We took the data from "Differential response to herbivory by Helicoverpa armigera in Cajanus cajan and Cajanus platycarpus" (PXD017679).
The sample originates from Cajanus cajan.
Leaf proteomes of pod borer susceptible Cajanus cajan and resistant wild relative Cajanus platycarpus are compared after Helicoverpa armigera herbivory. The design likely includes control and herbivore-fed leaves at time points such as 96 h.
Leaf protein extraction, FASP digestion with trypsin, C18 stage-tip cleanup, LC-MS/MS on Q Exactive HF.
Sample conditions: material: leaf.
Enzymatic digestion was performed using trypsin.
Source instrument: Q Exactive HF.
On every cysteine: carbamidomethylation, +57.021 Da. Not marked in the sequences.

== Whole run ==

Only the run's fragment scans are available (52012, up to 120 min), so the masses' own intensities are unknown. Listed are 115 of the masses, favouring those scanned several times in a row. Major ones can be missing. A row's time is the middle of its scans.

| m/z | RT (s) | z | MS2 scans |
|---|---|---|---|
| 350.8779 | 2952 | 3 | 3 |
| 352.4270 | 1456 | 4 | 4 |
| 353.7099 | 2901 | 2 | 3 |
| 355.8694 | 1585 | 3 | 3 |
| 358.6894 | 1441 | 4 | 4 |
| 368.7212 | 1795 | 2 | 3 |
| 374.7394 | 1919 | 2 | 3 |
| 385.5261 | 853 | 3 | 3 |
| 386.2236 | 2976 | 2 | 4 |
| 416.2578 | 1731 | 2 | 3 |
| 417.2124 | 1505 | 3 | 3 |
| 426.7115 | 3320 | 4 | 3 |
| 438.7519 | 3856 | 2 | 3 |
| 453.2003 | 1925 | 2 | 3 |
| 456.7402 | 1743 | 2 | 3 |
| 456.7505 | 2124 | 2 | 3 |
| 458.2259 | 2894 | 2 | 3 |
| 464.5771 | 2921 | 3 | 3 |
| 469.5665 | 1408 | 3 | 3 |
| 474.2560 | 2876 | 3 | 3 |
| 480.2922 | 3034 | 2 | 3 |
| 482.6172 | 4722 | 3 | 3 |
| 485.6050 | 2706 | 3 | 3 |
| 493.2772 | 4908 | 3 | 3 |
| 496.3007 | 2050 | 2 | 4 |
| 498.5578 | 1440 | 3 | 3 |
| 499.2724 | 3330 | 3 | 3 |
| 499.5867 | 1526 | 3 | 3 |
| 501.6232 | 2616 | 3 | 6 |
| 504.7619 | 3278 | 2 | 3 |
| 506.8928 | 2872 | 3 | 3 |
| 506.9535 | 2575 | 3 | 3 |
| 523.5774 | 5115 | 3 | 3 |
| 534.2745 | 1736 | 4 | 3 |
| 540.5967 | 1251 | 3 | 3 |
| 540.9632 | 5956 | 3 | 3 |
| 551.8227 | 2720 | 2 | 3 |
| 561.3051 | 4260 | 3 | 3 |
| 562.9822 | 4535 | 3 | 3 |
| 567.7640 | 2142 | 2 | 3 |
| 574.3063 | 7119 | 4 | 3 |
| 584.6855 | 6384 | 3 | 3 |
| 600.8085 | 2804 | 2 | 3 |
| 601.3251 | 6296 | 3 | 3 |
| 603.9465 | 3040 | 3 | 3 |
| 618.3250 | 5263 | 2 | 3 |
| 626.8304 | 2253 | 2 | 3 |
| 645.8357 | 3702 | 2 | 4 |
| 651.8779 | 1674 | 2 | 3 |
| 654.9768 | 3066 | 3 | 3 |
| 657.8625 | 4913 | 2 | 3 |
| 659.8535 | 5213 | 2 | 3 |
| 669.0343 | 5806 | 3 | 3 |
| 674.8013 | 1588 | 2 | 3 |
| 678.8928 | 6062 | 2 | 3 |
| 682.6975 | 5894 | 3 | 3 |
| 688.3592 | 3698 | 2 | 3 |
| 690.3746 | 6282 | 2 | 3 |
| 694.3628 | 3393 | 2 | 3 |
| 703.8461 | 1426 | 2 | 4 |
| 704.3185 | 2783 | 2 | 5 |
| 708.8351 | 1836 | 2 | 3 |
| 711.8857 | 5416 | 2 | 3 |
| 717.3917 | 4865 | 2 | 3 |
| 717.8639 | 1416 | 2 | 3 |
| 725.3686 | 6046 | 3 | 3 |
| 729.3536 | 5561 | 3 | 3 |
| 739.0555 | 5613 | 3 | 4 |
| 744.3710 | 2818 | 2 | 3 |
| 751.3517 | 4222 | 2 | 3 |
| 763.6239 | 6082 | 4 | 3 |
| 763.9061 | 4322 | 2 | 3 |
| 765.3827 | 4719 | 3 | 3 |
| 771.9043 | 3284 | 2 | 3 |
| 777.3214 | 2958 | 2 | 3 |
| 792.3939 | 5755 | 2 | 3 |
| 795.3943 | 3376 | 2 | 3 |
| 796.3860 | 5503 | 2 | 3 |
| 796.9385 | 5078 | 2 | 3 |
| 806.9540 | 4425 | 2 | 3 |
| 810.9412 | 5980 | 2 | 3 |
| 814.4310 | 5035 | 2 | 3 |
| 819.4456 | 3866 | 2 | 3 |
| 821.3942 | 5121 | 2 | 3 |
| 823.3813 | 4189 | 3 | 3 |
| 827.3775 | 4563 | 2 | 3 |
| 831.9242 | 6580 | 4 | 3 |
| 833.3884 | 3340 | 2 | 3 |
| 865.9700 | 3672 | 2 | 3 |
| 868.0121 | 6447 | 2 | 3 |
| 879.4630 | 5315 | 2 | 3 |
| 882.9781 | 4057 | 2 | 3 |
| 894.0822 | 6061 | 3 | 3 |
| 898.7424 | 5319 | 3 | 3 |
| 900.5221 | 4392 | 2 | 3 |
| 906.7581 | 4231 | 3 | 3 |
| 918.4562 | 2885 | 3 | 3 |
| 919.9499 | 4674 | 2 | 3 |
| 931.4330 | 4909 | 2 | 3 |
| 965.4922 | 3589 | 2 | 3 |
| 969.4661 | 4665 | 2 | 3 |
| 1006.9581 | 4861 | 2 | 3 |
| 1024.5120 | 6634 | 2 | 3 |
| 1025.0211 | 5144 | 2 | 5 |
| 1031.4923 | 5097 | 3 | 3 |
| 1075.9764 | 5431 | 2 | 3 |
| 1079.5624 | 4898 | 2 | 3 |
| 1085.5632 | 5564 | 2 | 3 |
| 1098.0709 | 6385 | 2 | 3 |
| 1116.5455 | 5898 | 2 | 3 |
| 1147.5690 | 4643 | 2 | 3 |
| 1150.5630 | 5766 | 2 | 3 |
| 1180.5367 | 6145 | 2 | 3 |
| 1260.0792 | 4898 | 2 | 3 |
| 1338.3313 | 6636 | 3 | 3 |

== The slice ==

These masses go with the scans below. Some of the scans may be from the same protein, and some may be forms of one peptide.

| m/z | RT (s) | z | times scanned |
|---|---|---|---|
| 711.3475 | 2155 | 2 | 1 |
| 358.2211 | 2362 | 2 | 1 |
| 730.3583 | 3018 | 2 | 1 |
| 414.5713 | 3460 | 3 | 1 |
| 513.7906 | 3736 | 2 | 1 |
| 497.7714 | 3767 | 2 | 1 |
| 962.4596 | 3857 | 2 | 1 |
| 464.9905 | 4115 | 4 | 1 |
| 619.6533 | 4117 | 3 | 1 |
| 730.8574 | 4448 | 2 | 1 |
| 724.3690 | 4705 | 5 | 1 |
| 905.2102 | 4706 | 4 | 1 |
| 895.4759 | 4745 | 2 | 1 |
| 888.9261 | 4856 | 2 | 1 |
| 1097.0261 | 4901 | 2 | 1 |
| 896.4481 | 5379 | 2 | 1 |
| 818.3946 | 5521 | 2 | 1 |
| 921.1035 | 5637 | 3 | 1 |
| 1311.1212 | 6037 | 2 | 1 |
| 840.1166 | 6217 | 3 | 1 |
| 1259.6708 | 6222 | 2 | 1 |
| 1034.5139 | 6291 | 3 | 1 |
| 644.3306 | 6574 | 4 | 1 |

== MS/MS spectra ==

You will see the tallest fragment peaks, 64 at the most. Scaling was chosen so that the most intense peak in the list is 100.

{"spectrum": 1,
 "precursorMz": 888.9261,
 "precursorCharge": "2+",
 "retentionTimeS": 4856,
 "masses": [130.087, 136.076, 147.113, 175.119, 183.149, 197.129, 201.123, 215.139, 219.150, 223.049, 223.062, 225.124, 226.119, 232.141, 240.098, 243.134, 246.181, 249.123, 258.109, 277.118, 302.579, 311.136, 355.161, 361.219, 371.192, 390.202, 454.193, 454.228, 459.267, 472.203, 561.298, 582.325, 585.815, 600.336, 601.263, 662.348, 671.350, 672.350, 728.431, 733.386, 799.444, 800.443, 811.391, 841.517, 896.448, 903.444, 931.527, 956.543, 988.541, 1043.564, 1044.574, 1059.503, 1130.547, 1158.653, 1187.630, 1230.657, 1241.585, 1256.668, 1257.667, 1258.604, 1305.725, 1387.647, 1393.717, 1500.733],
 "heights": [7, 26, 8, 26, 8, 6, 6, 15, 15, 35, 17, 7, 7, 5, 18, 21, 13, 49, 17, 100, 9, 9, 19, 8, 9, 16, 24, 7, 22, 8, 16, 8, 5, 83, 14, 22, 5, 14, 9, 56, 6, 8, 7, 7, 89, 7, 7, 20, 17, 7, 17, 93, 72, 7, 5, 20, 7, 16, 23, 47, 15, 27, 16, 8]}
Fragment matches:
y1: 175.119
y3: 361.219
y5: 561.298
y6: 662.348
y7: 733.386
y8: 896.448
y9: 1059.503
y10: 1130.547
y11: 1258.604
y12: 1387.647
y13: 1500.733
b2: 277.118
b3: 390.202
y11-NH3: 1241.585
a2: 249.123
internal-EL-CO: 215.139
internal-EL-H2O: 225.124
internal-EQ-H2O: 240.098
internal-EL: 243.134
internal-EQ: 258.109
internal-LEQ: 371.192
Y immonium: 136.076
Assignment: FELEQAYYATAESVR
Probability correct: 99%
From: Alpha-1,4 glucan phosphorylase (KK1_015613, A0A151SZD7)

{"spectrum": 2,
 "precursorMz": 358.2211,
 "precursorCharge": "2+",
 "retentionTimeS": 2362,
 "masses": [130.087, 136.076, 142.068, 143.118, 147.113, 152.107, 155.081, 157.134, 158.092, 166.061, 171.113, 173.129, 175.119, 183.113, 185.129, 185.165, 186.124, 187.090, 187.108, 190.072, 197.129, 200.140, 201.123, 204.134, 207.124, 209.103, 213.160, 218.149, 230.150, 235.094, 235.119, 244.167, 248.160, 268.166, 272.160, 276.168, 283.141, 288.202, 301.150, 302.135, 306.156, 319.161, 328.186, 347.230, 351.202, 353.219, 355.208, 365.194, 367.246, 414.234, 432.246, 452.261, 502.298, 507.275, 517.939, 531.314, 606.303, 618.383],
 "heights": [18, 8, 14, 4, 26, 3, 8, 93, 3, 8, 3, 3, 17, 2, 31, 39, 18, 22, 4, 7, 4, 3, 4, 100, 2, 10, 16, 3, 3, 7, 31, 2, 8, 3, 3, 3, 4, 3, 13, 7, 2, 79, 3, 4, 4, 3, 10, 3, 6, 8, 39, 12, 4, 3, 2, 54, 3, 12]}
Fragment matches:
y1: 147.113
y2: 204.134
y3: 319.161
y4: 432.246
y5: 531.314
b2: 185.129
y1-NH3: 130.087
y2-H2O: 186.124
y2-NH3: 187.108
y3-H2O: 301.150
y3-NH3: 302.135
y4-H2O: 414.234
a2: 157.134
internal-LV-CO: 185.165
internal-LV: 213.160
internal-VID: 328.186
Assignment: ALVIDGK
Probability correct: 95%
From: Beta-galactosidase (KK1_037161, A0A151RFX7)

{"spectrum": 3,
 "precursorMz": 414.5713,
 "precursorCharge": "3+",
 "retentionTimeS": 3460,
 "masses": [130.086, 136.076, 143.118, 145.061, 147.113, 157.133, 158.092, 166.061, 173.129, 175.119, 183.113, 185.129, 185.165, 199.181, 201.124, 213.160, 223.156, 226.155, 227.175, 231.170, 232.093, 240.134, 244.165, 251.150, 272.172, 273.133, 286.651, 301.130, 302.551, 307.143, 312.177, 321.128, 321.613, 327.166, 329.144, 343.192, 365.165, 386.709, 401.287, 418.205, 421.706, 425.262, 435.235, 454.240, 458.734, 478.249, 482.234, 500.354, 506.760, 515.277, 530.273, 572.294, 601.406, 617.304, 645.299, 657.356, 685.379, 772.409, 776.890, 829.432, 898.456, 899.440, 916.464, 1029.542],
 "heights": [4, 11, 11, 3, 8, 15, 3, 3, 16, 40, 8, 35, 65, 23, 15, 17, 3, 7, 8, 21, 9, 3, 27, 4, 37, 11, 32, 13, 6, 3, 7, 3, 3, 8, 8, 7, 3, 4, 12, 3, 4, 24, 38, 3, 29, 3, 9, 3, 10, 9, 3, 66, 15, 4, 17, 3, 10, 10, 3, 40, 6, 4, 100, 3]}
Fragment matches:
y1: 175.119
y2: 272.172
y3: 435.235
y4: 572.294
y4^2: 286.651
y5: 685.379
y5^2: 343.192
y6: 772.409
y6^2: 386.709
y7: 829.432
y8: 916.464
y8^2: 458.734
y9: 1029.542
y9^2: 515.277
b2: 213.160
y1-NH3: 158.092
y3-NH3: 418.205
y8-H2O: 898.456
y8-NH3: 899.440
y9-NH3^2: 506.760
a2: 185.165
internal-SG: 145.061
internal-LS-CO: 173.129
internal-LS-H2O: 183.113
internal-LL-CO: 199.181
internal-LS: 201.124
internal-IH-CO: 223.156
internal-LL: 227.175
internal-SGS: 232.093
internal-IH: 251.150
internal-HY-CO: 273.133
internal-HY: 301.130
Y immonium: 136.076
Assignment: VLLSGSIHYPR
Probability correct: 50%
Not ruled out: VLISGSIHYPR - 50%
Leucine and isoleucine cannot be told apart here.
From: Beta-galactosidase (KK1_037161, A0A151RFX7)

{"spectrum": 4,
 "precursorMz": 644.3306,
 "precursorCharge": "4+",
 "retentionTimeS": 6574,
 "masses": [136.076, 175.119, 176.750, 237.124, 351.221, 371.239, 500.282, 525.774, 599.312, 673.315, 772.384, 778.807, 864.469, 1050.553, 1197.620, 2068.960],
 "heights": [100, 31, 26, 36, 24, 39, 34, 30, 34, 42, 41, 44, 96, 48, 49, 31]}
Fragment matches:
y1: 175.119
y3: 371.239
y4: 500.282
y7: 864.469
y8: 1050.553
y8^2: 525.774
y9: 1197.620
y9^2: 599.312
b7: 673.315
b8: 772.384
Y immonium: 136.076
Assignment: SKDGGLDVIETYVFWNLHEPVR
Probability correct: 90%
From: Beta-galactosidase (KK1_037161, A0A151RFX7)

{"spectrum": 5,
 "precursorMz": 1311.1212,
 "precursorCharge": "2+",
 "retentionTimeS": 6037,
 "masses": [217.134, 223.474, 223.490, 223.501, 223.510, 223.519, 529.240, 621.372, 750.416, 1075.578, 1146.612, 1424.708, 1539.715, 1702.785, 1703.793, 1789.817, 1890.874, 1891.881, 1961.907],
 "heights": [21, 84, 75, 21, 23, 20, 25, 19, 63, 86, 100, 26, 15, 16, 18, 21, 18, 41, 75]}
Fragment matches:
y5: 621.372
y6: 750.416
y9: 1075.578
y10: 1146.612
y12: 1424.708
y13: 1539.715
y14: 1702.785
y15: 1789.817
y16: 1890.874
y17: 1961.907
b6-H2O: 529.240
y14 M+1: 1703.793
Assignment: TSGGPFIATSYDYDAPIDEYGLIR
Probability correct: 90%
From: Beta-galactosidase (KK1_037161, A0A151RFX7)

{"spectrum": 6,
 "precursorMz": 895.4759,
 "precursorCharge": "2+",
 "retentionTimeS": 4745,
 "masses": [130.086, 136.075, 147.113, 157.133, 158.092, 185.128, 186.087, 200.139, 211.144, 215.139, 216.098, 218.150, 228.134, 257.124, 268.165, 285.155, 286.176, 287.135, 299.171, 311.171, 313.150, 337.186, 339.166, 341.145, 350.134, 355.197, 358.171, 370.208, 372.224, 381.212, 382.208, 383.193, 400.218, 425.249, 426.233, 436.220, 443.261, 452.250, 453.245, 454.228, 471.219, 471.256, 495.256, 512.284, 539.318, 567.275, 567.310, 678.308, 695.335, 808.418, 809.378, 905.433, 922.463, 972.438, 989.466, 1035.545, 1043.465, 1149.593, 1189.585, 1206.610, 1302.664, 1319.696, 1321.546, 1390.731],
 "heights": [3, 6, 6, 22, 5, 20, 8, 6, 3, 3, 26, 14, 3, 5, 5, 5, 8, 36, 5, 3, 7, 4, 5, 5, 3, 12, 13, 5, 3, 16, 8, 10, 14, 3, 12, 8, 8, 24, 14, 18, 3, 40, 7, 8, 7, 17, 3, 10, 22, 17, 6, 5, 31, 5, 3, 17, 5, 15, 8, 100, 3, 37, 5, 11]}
Fragment matches:
y1: 147.113
y2: 218.150
y3: 381.212
y4: 452.250
y5: 567.275
y6: 695.335
y7: 808.418
y8: 922.463
y9: 1035.545
y10: 1149.593
y11: 1206.610
y12: 1319.696
y13: 1390.731
b2: 185.128
b3: 286.176
b4: 400.218
b5: 471.256
y1-NH3: 130.086
y2-H2O: 200.139
y6-NH3: 678.308
y8-NH3: 905.433
y11-NH3: 1189.585
y12-NH3: 1302.664
b3-H2O: 268.165
b4-H2O: 382.208
b4-NH3: 383.193
b5-H2O: 453.245
b5-NH3: 454.228
b6-NH3: 567.310
a2: 157.133
a4: 372.224
a5: 443.261
internal-NA-CO: 158.092
internal-NA: 186.087
internal-LT: 215.139
internal-TN: 216.098
internal-NL: 228.134
internal-IGN: 285.155
internal-TNA: 287.135
internal-NAI: 299.171
internal-DAY: 350.134
internal-NIQD: 471.219
Y immonium: 136.075
Assignment: ALTNAIGNLNIQDAYAK
Probability correct: 99%
From: Alpha-1,4 glucan phosphorylase (KK1_015613, A0A151SZD7)

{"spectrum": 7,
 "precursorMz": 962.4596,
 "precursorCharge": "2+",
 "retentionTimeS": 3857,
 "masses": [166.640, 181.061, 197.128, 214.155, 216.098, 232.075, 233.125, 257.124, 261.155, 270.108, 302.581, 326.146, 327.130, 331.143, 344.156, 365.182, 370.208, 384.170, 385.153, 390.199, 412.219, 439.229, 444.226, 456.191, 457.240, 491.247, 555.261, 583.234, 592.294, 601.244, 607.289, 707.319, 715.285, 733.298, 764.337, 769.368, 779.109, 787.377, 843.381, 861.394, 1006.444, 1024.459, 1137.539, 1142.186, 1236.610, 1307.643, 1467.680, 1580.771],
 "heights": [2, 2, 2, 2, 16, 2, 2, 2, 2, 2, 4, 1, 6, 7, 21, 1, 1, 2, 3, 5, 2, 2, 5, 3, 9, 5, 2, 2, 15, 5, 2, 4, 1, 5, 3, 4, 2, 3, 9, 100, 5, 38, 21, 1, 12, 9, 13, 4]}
Fragment matches:
y3: 261.155
y4: 390.199
y5: 491.247
y6: 592.294
y7: 707.319
y8: 764.337
y9: 861.394
y10: 1024.459
y11: 1137.539
y12: 1236.610
y13: 1307.643
y14: 1467.680
y15: 1580.771
b2: 216.098
b3: 344.156
b4: 457.240
b7: 787.377
y9-H2O: 843.381
y10-H2O: 1006.444
b3-H2O: 326.146
b3-NH3: 327.130
b4-H2O: 439.229
b7-H2O: 769.368
internal-CA: 232.075
internal-QQ: 257.124
internal-PGD: 270.108
internal-CAV: 331.143
internal-QQI: 370.208
internal-ICAV: 444.226
internal-PGDTTE: 601.244
Assignment: SQQICAVLYPGDTTEGGK
Probability correct: 99%
From: Alpha-1,4 glucan phosphorylase (KK1_015613, A0A151SZD7)

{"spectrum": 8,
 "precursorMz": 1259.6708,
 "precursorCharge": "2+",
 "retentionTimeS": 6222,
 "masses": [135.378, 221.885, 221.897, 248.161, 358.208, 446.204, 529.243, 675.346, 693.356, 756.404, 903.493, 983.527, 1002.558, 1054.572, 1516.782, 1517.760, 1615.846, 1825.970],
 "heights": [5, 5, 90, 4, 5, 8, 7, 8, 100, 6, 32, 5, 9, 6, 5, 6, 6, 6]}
Fragment matches:
y2: 248.161
y6: 693.356
y8: 903.493
y9: 1002.558
b7: 756.404
b9: 983.527
b10: 1054.572
b14: 1516.782
b15: 1615.846
b17: 1825.970
y3-H2O: 358.208
y6-H2O: 675.346
internal-PGYQ: 446.204
Assignment: KWVGGEVVQALAYDVPIPGYQTK
Probability correct: 90%
From: Alpha-1,4 glucan phosphorylase (KK1_015613, A0A151SZD7)

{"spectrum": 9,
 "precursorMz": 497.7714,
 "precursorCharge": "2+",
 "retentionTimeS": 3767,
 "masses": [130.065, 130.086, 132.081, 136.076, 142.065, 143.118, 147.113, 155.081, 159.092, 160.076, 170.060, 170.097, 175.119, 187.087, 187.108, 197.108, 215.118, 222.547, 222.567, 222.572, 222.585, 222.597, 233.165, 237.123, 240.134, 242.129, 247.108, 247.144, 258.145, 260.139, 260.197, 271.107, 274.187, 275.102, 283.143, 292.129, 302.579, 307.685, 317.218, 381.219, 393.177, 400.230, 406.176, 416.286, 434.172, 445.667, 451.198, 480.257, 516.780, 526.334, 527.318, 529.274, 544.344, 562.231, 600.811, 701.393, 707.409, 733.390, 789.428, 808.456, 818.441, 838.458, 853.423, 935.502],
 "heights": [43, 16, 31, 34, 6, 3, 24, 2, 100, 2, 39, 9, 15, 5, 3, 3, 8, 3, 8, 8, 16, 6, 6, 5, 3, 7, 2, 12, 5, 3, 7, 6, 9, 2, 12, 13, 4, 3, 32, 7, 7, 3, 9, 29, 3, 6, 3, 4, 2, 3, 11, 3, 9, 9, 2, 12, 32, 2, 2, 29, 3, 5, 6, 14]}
Fragment matches:
y1: 147.113
y2: 260.197
y3: 317.218
y4: 416.286
y5: 544.344
y6: 707.409
y7: 808.456
b3: 451.198
y1-NH3: 130.086
y5-NH3: 527.318
b4-NH3: 562.231
a2: 260.139
internal-YQ: 292.129
internal-TYQ: 393.177
Y immonium: 136.076
W immonium: 159.092
Assignment: WTYQVGLK
Probability correct: 99%
From: Beta-galactosidase (KK1_037161, A0A151RFX7)

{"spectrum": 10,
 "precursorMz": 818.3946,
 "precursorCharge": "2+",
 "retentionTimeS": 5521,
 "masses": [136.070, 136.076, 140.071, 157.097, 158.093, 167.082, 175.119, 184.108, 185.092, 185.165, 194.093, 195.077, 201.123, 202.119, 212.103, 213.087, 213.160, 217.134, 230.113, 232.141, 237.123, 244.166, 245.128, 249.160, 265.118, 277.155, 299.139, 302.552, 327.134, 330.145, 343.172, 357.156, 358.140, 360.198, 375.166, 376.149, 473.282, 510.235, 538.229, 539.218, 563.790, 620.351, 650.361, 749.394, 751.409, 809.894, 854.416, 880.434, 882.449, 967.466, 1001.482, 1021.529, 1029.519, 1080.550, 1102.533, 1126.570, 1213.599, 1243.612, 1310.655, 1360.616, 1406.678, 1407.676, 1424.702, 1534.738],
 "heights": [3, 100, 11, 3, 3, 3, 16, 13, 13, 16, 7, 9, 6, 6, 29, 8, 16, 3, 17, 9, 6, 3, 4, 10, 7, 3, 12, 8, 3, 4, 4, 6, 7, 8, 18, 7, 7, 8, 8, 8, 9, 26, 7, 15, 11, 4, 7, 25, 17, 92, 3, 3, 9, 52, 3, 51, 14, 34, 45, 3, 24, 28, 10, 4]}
Fragment matches:
y1: 175.119
y2: 232.141
y3: 360.198
y4: 473.282
y5: 620.351
y6: 749.394
y7: 880.434
y8: 967.466
y9: 1080.550
y10: 1243.612
y11: 1406.678
b2: 230.113
y1-NH3: 158.093
y3-NH3: 343.172
b2-H2O: 212.103
b2-NH3: 213.087
b3-H2O: 375.166
b3-NH3: 376.149
b4-H2O: 538.229
b4-NH3: 539.218
a2: 202.119
internal-LS: 201.123
internal-TY-CO: 237.123
internal-YL-CO: 249.160
internal-TY: 265.118
internal-YL: 277.155
internal-YY-CO: 299.139
internal-YY: 327.134
Y immonium: 136.076
y11 M+1: 1407.676
Assignment: QTYYLSMEFLQGR
Probability correct: 99%
From: Alpha-1,4 glucan phosphorylase (KK1_015613, A0A151SZD7)

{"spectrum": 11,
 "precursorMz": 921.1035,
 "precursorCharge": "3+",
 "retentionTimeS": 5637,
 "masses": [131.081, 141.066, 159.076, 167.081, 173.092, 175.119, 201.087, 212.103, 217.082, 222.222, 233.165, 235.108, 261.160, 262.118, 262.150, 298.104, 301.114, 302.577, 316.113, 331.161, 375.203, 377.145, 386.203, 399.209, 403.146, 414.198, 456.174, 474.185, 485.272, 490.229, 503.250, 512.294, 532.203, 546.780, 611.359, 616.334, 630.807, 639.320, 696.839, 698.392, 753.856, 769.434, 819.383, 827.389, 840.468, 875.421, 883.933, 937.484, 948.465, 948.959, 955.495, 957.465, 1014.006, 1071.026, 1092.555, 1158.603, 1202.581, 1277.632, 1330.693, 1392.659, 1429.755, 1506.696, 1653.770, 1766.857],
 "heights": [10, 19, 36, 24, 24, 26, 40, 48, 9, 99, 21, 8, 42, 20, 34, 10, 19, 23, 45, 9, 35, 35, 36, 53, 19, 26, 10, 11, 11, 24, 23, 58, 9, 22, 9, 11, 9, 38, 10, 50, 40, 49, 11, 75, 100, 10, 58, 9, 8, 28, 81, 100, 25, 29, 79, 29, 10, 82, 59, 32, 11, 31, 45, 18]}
Fragment matches:
y1: 175.119
y2: 262.150
y3: 399.209
y4: 512.294
y5: 611.359
y6: 698.392
y7: 769.434
y8: 840.468
y9: 955.495
y10: 1092.555
y10^2: 546.780
y12: 1277.632
y12^2: 639.320
y13: 1392.659
y13^2: 696.839
y14: 1506.696
y14^2: 753.856
y15: 1653.770
y15^2: 827.389
y16: 1766.857
y16^2: 883.933
y17^2: 957.465
y18^2: 1014.006
y19^2: 1071.026
b2: 159.076
b5: 474.185
y9-H2O: 937.484
y12-NH3^2: 630.807
y16-NH3^2: 875.421
y17-H2O^2: 948.465
y17-NH3^2: 948.959
b2-H2O: 141.066
b3-H2O: 212.103
b5-H2O: 456.174
a2: 131.081
internal-AE-CO: 173.092
internal-AE: 201.087
internal-LF-CO: 233.165
internal-LF: 261.160
internal-FN: 262.118
internal-AED-H2O: 298.104
internal-DGQ: 301.114
internal-AED: 316.113
internal-FNL: 375.203
internal-DFN: 377.145
internal-SAED: 403.146
internal-DFNL: 490.229
Assignment: ASAEDFNLFLFNDGQHDAASVLHSR
Probability correct: 99%
From: Alpha-1,4 glucan phosphorylase (KK1_015613, A0A151SZD7)

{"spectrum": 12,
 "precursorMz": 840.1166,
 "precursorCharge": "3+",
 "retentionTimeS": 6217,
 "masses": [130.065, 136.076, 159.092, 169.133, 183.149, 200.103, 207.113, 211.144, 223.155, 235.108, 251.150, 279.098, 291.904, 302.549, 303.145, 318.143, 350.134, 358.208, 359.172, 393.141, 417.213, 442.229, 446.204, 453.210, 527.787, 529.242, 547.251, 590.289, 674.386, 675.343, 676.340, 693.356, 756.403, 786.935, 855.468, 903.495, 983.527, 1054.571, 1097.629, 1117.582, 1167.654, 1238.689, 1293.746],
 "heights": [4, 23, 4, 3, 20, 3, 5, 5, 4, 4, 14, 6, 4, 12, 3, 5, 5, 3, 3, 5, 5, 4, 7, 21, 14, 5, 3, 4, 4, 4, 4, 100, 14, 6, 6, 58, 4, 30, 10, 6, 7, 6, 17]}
Same neutral mass as scan 8, at another charge and at about the same time. Recurring here: that scan's b7, b9, b10, y6 and y8.
Fragment matches:
y6: 693.356
y8: 903.495
y10: 1117.582
y12^2: 676.340
b7: 756.403
b8: 855.468
b9: 983.527
b10: 1054.571
b10^2: 527.787
b11: 1167.654
b12: 1238.689
y3-H2O: 358.208
y6-H2O: 675.343
internal-PI-CO: 183.149
internal-QA: 200.103
internal-AY-CO: 207.113
internal-PI: 211.144
internal-AY: 235.108
internal-YD: 279.098
internal-PGY: 318.143
internal-AYD: 350.134
internal-PGYQ: 446.204
internal-PGYQT: 547.251
Y immonium: 136.076
W immonium: 159.092
Assignment: KWVGGEVVQALAYDVPIPGYQTK
Probability correct: 90%
From: Alpha-1,4 glucan phosphorylase (KK1_015613, A0A151SZD7)

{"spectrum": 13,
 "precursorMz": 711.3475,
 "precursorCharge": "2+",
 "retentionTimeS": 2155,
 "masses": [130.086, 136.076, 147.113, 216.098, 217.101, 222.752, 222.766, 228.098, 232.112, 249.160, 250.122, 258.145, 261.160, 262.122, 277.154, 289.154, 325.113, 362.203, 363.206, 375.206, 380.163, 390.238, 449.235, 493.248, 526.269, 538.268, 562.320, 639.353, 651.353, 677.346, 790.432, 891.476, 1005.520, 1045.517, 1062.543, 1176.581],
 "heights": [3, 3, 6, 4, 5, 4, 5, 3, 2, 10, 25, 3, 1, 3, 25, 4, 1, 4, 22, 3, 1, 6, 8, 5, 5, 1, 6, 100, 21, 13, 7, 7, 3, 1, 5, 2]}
Fragment matches:
y1: 147.113
y3: 362.203
y4: 449.235
y5: 562.320
y6: 677.346
y7: 790.432
y8: 891.476
y9: 1005.520
y10: 1062.543
y11: 1176.581
y1-NH3: 130.086
y2-NH3: 258.145
y10-NH3: 1045.517
b3-H2O: 228.098
Assignment: GSTNGNTIDLSSQK
Probability correct: 99%
From: Beta-galactosidase (KK1_037161, A0A151RFX7)

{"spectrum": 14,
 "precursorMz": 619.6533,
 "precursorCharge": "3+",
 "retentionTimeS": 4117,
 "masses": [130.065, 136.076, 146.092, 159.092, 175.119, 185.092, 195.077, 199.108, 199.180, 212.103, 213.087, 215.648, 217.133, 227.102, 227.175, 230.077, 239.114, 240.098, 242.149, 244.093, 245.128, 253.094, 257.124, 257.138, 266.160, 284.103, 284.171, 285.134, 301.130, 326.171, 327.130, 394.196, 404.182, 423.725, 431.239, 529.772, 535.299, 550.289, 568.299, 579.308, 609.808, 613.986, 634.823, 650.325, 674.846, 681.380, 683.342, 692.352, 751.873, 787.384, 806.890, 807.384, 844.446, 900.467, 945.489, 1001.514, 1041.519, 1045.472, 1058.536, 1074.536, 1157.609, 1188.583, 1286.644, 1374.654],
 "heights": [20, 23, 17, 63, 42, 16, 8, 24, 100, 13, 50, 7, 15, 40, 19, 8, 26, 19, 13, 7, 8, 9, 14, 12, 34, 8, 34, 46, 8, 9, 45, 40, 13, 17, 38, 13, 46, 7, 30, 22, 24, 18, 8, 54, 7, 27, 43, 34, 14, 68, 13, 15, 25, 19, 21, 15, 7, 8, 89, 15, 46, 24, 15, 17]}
Fragment matches:
y2: 284.171
y3: 431.239
y4: 568.299
y5: 681.380
y6: 844.446
y7: 945.489
y8: 1074.536
y9: 1188.583
y10: 1374.654
y11^2: 751.873
b2: 227.175
b12^2: 787.384
y2-H2O: 266.160
y4-H2O: 550.289
y12-H2O^2: 806.890
y12-NH3^2: 807.384
a2: 199.180
prec-NH3^3: 613.986
Y immonium: 136.076
W immonium: 159.092
Assignment: LIQQWNETYLHFHK
Probability correct: 99%
From: Alpha-1,4 glucan phosphorylase (KK1_015613, A0A151SZD7)
Likely co-fragmented peptide: FPDNPEVGTLHDNFVR (3+), giving y1 175.119, b2 245.128, y4 535.299, y5 650.325, y7 900.467, y8 1001.514, y9 1058.536, y10 1157.609, y11 1286.644

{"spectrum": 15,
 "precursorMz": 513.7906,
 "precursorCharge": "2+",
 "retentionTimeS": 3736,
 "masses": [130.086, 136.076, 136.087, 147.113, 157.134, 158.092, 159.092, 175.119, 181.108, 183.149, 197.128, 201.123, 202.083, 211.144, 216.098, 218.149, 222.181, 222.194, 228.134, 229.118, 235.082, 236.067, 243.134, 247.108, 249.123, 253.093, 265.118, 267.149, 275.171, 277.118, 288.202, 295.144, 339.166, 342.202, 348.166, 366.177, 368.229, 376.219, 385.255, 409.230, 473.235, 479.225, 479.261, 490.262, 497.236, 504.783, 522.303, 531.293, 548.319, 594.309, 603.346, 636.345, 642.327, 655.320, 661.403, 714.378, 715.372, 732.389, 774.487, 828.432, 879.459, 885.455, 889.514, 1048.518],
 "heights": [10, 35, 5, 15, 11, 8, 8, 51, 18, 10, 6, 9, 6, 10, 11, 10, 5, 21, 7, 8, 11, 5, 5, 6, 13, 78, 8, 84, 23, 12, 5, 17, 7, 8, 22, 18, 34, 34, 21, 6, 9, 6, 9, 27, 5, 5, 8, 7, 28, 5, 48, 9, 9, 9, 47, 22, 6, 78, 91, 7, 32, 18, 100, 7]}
Fragment matches:
y1: 175.119
y2: 288.202
y3: 385.255
y4: 548.319
y5: 661.403
y6: 774.487
y7: 889.514
b2: 253.093
b3: 366.177
b4: 479.261
b5: 642.327
y1-NH3: 158.092
y3-NH3: 368.229
y4-NH3: 531.293
b2-H2O: 235.082
b3-H2O: 348.166
prec-H2O^2: 504.783
internal-PI-CO: 183.149
internal-DI-CO: 201.123
internal-PI: 211.144
internal-DI: 229.118
internal-DIL: 342.202
Y immonium: 136.076
Assignment: HDILYPIR
Probability correct: 99%
From: Alpha-1,4 glucan phosphorylase (KK1_015613, A0A151SZD7)
Likely co-fragmented peptide: FFELNTGAK (2+), giving y1 147.113, y2 218.149, y3 275.171, b2 295.144, y4 376.219, y5 490.262, y6 603.346, y7 732.389, y8 879.459

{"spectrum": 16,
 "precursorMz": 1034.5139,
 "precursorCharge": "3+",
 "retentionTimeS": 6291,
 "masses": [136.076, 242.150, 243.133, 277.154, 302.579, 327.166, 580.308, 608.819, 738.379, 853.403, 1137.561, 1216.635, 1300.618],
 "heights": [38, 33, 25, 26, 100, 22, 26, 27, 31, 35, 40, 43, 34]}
Fragment matches:
y6: 580.308
y8: 738.379
y9: 853.403
y12: 1137.561
y13: 1300.618
b2: 277.154
internal-QI: 242.150
internal-IE: 243.133
Y immonium: 136.076
Assignment: LYASQGGPVILSQIENEYGNIDSAYGAAAK via the M+2 peak
Probability correct: 55%
From: Beta-galactosidase (KK1_037161, A0A151RFX7), if the peptide is right

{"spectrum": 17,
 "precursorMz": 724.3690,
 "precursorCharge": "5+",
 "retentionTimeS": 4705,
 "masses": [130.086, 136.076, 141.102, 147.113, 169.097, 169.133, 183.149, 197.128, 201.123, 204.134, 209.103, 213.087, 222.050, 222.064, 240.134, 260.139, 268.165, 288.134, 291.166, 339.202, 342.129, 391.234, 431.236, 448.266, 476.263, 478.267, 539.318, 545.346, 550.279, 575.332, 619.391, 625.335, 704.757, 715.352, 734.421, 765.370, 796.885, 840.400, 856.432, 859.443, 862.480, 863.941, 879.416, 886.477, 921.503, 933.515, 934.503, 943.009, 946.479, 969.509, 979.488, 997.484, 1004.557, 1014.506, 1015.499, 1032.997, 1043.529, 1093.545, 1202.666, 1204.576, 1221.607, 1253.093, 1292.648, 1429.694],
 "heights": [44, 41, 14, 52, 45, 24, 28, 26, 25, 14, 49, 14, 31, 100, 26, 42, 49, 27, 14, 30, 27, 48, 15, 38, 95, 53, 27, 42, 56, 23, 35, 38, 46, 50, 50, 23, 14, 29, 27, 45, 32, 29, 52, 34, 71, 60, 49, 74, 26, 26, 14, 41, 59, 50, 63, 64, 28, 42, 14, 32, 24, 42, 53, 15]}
Fragment matches:
y1: 147.113
y3: 391.234
y4: 478.267
y5: 625.335
y7: 859.443
y8: 946.479
y9: 1093.545
y10: 1221.607
y11: 1292.648
y12: 1429.694
y12^2: 715.352
y13^2: 796.885
y14^2: 840.400
y17^2: 997.484
y18^2: 1032.997
y21^2: 1204.576
y22^2: 1253.093
b2: 197.128
b3: 268.165
b6: 575.332
y1-NH3: 130.086
a2: 169.133
internal-PAVA: 339.202
internal-PDE: 342.129
internal-PAVAH: 476.263
internal-PLAEK: 539.318
Y immonium: 136.076
Assignment: VPAVAHPLAEKPDEVASNISYHAQFSPHFSPFK
Probability correct: 99%
From: Alpha-1,4 glucan phosphorylase (KK1_015613, A0A151SZD7)

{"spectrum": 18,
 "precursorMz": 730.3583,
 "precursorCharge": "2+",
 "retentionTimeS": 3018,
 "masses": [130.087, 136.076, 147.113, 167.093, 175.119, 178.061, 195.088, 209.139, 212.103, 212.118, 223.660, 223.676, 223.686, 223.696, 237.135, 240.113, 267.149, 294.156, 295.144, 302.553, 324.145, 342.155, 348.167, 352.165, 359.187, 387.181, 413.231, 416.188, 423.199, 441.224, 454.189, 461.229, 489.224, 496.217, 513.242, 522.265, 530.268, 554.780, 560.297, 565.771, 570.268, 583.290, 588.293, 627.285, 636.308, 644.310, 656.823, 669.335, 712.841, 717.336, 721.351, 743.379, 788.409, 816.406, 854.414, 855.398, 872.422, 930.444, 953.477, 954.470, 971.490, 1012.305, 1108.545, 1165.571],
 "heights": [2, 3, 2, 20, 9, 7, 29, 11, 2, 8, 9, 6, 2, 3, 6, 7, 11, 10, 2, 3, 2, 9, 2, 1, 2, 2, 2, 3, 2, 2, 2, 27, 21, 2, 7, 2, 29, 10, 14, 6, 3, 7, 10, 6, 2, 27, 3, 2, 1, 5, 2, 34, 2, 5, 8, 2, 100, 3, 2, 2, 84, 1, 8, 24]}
Fragment matches:
y1: 175.119
y5: 530.268
y6: 644.310
y7: 743.379
y8: 872.422
y9: 971.490
y10: 1108.545
y10^2: 554.780
y11: 1165.571
y11^2: 583.290
y12^2: 656.823
b2: 295.144
b3: 352.165
b4: 489.224
b5: 588.293
b6: 717.336
b7: 816.406
b8: 930.444
y4-NH3: 416.188
y5-NH3: 513.242
y6-NH3: 627.285
y8-H2O: 854.414
y8-NH3: 855.398
y9-H2O: 953.477
y9-NH3: 954.470
a2: 267.149
a4: 461.229
a5: 560.297
a7: 788.409
prec-H2O^2: 721.351
internal-GH-CO: 167.093
internal-GH: 195.088
internal-HV-CO: 209.139
internal-NP: 212.103
internal-HV: 237.135
internal-GHV: 294.156
internal-FGH: 342.155
internal-GHVE: 423.199
internal-FGHV: 441.224
Assignment: FFGHVEVNPNGSR
Probability correct: 99%
From: Alpha-1,4 glucan phosphorylase (KK1_015613, A0A151SZD7)

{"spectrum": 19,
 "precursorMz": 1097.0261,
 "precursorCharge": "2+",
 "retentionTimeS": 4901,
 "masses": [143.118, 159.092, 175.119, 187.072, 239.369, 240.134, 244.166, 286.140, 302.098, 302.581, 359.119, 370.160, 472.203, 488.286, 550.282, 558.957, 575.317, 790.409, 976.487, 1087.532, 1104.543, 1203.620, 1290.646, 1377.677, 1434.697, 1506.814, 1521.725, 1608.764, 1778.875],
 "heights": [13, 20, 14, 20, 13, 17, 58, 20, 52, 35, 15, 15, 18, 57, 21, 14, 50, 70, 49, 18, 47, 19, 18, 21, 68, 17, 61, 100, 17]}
Fragment matches:
y2: 244.166
y4: 488.286
y5: 575.317
y7: 790.409
y8: 976.487
y9: 1104.543
y10: 1203.620
y11: 1290.646
y12: 1377.677
y13: 1434.697
y14: 1521.725
y15: 1608.764
y17: 1778.875
b2: 187.072
b3: 302.098
b5: 472.203
internal-DLG: 286.140
W immonium: 159.092
Assignment: GEDLGLSSGSSVQWSQSPFPK
Probability correct: 99%
From: Beta-galactosidase (KK1_037161, A0A151RFX7)

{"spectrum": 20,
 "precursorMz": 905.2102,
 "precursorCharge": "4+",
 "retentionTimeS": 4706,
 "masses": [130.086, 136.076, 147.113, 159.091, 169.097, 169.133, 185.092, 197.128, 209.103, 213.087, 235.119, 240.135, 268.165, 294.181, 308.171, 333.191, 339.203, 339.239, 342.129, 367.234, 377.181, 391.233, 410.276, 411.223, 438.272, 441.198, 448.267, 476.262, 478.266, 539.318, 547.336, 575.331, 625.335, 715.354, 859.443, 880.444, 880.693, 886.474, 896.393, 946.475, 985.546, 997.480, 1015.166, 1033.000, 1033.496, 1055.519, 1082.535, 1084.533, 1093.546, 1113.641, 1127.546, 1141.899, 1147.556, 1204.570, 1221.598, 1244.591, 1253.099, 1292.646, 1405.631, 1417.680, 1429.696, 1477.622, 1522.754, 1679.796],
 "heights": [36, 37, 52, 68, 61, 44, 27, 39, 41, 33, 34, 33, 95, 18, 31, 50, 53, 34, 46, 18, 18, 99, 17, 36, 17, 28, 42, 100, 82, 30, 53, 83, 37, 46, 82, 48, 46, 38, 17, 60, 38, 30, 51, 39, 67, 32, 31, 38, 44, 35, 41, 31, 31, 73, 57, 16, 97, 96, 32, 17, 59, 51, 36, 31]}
The same neutral mass as scan 17, at another charge and at about the same time. Recurring here: scan 17's y10, y11, y12, y12^2, y17^2, y18^2, y21^2 and y22^2.
Fragment matches:
y1: 147.113
y2: 294.181
y3: 391.233
y4: 478.266
y5: 625.335
y7: 859.443
y8: 946.475
y9: 1093.546
y10: 1221.598
y11: 1292.646
y12: 1429.696
y12^2: 715.354
y14: 1679.796
y17^2: 997.480
y18^2: 1033.000
y19^2: 1082.535
y21^2: 1204.570
y22^2: 1253.099
y27^3: 1015.166
y29^3: 1084.533
y32^4: 880.444
b2: 197.128
b3: 268.165
b4: 367.234
b5: 438.272
b6: 575.331
b10: 985.546
b11: 1113.641
y1-NH3: 130.086
y22-NH3^2: 1244.591
a2: 169.133
a4: 339.239
a5: 410.276
a6: 547.336
internal-PA: 169.097
internal-AH: 209.103
internal-PD: 213.087
internal-HP: 235.119
internal-VAH: 308.171
internal-PAVA: 339.203
internal-PDE: 342.129
internal-PLAE: 411.223
internal-PDEV: 441.198
internal-PAVAH: 476.262
internal-PLAEK: 539.318
Y immonium: 136.076
y32^4 M+1: 880.693
y18^2 M+1: 1033.496
Assignment: VPAVAHPLAEKPDEVASNISYHAQFSPHFSPFK
Probability correct: 99%
From: Alpha-1,4 glucan phosphorylase (KK1_015613, A0A151SZD7)
Likely co-fragmented peptide: SPGYYDGRYWTMWK (2+), giving b2 185.092, y2 333.191, b8 896.393, y8 1127.546, y10 1405.631, b12 1477.622

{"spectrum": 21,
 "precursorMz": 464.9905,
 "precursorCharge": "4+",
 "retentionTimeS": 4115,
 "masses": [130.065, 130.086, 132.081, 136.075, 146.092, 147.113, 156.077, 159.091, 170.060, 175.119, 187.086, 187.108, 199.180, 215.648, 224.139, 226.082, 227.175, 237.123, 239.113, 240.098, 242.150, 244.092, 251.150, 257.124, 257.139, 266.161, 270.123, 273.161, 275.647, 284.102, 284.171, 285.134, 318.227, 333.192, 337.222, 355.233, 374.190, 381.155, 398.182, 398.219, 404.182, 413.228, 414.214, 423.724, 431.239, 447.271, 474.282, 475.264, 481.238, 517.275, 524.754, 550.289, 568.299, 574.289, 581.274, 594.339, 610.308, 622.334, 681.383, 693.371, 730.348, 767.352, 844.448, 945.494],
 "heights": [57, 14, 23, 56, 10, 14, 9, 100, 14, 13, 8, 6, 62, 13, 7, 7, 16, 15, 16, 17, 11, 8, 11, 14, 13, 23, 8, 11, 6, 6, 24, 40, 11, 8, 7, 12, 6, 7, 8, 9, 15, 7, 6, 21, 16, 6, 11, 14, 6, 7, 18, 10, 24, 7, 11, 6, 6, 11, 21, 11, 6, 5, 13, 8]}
The same neutral mass as scan 14, at another charge and at about the same time. The peaks in common include that scan's b2, y2, y3, y4, y5, y6 and y7.
Fragment matches:
y1: 147.113
y2: 284.171
y3: 431.239
y4: 568.299
y5: 681.383
y6: 844.448
y7: 945.494
b2: 227.175
b3: 355.233
y1-NH3: 130.086
y2-H2O: 266.161
y3-H2O: 413.228
y3-NH3: 414.214
y4-H2O: 550.289
b3-H2O: 337.222
a2: 199.180
internal-LHF: 398.219
Y immonium: 136.075
W immonium: 159.091
Assignment: LIQQWNETYLHFHK
Probability correct: 99%
From: Alpha-1,4 glucan phosphorylase (KK1_015613, A0A151SZD7)

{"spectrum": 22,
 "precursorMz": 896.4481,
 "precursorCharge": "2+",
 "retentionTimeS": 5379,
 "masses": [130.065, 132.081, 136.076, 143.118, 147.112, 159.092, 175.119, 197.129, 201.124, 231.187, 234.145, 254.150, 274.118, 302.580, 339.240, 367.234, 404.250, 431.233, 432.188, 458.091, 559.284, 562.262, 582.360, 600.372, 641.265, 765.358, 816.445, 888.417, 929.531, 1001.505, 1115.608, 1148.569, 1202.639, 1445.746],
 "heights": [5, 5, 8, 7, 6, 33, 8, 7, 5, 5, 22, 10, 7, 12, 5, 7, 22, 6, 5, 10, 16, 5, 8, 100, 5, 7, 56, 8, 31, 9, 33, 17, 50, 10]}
Fragment matches:
y1: 147.112
y2: 234.145
y4: 404.250
y6: 600.372
y8: 816.445
y9: 929.531
y10: 1115.608
y11: 1202.639
y13: 1445.746
y6-H2O: 582.360
internal-PV: 197.129
internal-IS: 201.124
internal-PVG: 254.150
internal-WS: 274.118
internal-PVGI: 367.234
internal-STGW: 432.188
W immonium: 159.092
Assignment: ASSTGWSWISEPVGISK
Probability correct: 99%
From: Beta-galactosidase (KK1_037161, A0A151RFX7)

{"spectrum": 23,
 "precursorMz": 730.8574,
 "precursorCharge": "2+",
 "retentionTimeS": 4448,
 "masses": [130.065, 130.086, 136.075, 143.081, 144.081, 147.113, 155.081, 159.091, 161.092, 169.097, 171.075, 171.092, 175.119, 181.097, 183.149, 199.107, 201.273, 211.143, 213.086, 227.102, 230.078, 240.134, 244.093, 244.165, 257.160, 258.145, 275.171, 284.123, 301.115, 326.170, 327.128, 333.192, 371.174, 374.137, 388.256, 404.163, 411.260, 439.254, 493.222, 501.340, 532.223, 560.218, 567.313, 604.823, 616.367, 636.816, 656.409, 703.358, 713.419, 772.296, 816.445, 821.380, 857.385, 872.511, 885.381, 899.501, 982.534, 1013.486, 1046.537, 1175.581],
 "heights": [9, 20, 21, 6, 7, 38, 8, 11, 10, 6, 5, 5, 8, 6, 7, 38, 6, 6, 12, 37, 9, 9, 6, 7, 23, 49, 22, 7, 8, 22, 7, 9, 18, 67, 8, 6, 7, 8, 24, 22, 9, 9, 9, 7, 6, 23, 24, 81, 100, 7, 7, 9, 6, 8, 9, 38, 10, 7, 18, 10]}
Fragment matches:
y1: 147.113
y2: 275.171
y3: 388.256
y4: 501.340
y5: 616.367
y6: 713.419
y7: 899.501
y8: 1046.537
y9: 1175.581
y10^2: 636.816
y1-NH3: 130.086
y2-H2O: 257.160
y8-CH4SO: 982.534
y10-CH4SO^2: 604.823
b2-H2O: 171.075
a2: 161.092
a3: 258.145
internal-PDL: 326.170
internal-PEM(ox): 374.137
internal-PDLI: 439.254
internal-PEM(ox)W: 560.218
internal-PDLIQ: 567.313
internal-PEM(ox)WPD: 772.296
W immonium: 159.091
Assignment: STPEM(ox)WPDLIQK
Probability correct: 99%
From: Beta-galactosidase (KK1_037161, A0A151RFX7)

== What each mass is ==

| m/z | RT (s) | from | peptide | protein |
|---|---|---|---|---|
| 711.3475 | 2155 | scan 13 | GSTNGNTIDLSSQK | Beta-galactosidase (A0A151RFX7) |
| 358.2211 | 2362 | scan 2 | ALVIDGK | Beta-galactosidase (A0A151RFX7) |
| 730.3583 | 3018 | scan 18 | FFGHVEVNPNGSR | Alpha-1,4 glucan phosphorylase (A0A151SZD7) |
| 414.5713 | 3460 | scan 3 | VLLSGSIHYPR (I or L uncertain) | Beta-galactosidase (A0A151RFX7) |
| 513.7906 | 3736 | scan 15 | HDILYPIR | Alpha-1,4 glucan phosphorylase (A0A151SZD7) |
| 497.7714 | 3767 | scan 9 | WTYQVGLK | Beta-galactosidase (A0A151RFX7) |
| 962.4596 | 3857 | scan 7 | SQQICAVLYPGDTTEGGK | Alpha-1,4 glucan phosphorylase (A0A151SZD7) |
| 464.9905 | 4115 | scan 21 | LIQQWNETYLHFHK | Alpha-1,4 glucan phosphorylase (A0A151SZD7) |
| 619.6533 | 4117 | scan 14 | LIQQWNETYLHFHK | Alpha-1,4 glucan phosphorylase (A0A151SZD7) |
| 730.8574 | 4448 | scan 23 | STPEM(ox)WPDLIQK | Beta-galactosidase (A0A151RFX7) |
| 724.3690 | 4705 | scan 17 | VPAVAHPLAEKPDEVASNISYHAQFSPHFSPFK | Alpha-1,4 glucan phosphorylase (A0A151SZD7) |
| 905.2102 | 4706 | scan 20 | VPAVAHPLAEKPDEVASNISYHAQFSPHFSPFK | Alpha-1,4 glucan phosphorylase (A0A151SZD7) |
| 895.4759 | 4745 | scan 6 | ALTNAIGNLNIQDAYAK | Alpha-1,4 glucan phosphorylase (A0A151SZD7) |
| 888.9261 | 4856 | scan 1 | FELEQAYYATAESVR | Alpha-1,4 glucan phosphorylase (A0A151SZD7) |
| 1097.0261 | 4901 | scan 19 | GEDLGLSSGSSVQWSQSPFPK | Beta-galactosidase (A0A151RFX7) |
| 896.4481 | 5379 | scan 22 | ASSTGWSWISEPVGISK | Beta-galactosidase (A0A151RFX7) |
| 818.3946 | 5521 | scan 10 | QTYYLSMEFLQGR | Alpha-1,4 glucan phosphorylase (A0A151SZD7) |
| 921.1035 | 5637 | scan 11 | ASAEDFNLFLFNDGQHDAASVLHSR | Alpha-1,4 glucan phosphorylase (A0A151SZD7) |
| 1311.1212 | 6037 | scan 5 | TSGGPFIATSYDYDAPIDEYGLIR | Beta-galactosidase (A0A151RFX7) |
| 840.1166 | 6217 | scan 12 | KWVGGEVVQALAYDVPIPGYQTK | Alpha-1,4 glucan phosphorylase (A0A151SZD7) |
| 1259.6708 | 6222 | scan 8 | KWVGGEVVQALAYDVPIPGYQTK | Alpha-1,4 glucan phosphorylase (A0A151SZD7) |
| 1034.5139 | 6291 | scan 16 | LYASQGGPVILSQIENEYGNIDSAYGAAAK via the M+2 peak (uncertain) | Beta-galactosidase (A0A151RFX7), if the peptide is right |
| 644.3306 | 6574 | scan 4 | SKDGGLDVIETYVFWNLHEPVR | Beta-galactosidase (A0A151RFX7) |

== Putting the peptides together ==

- Scans 1, 6, 7, 8, 10, 11, 12, 14, 15, 17, 18, 20 and 21: 10 peptides of Alpha-1,4 glucan phosphorylase (KK1_015613, A0A151SZD7). These scans cover residues 19-66, 69-82, 87-116, 200-243 and 255-297 of its 842 residues.
- Scans 2, 3, 4, 5, 9, 13, 19, 22 and 23: 9 peptides of Beta-galactosidase (KK1_037161, A0A151RFX7). These scans cover residues 32-38, 41-85, 301-324, 501-517 and 634-676 of its 902 residues. Scan 16 may belong here too.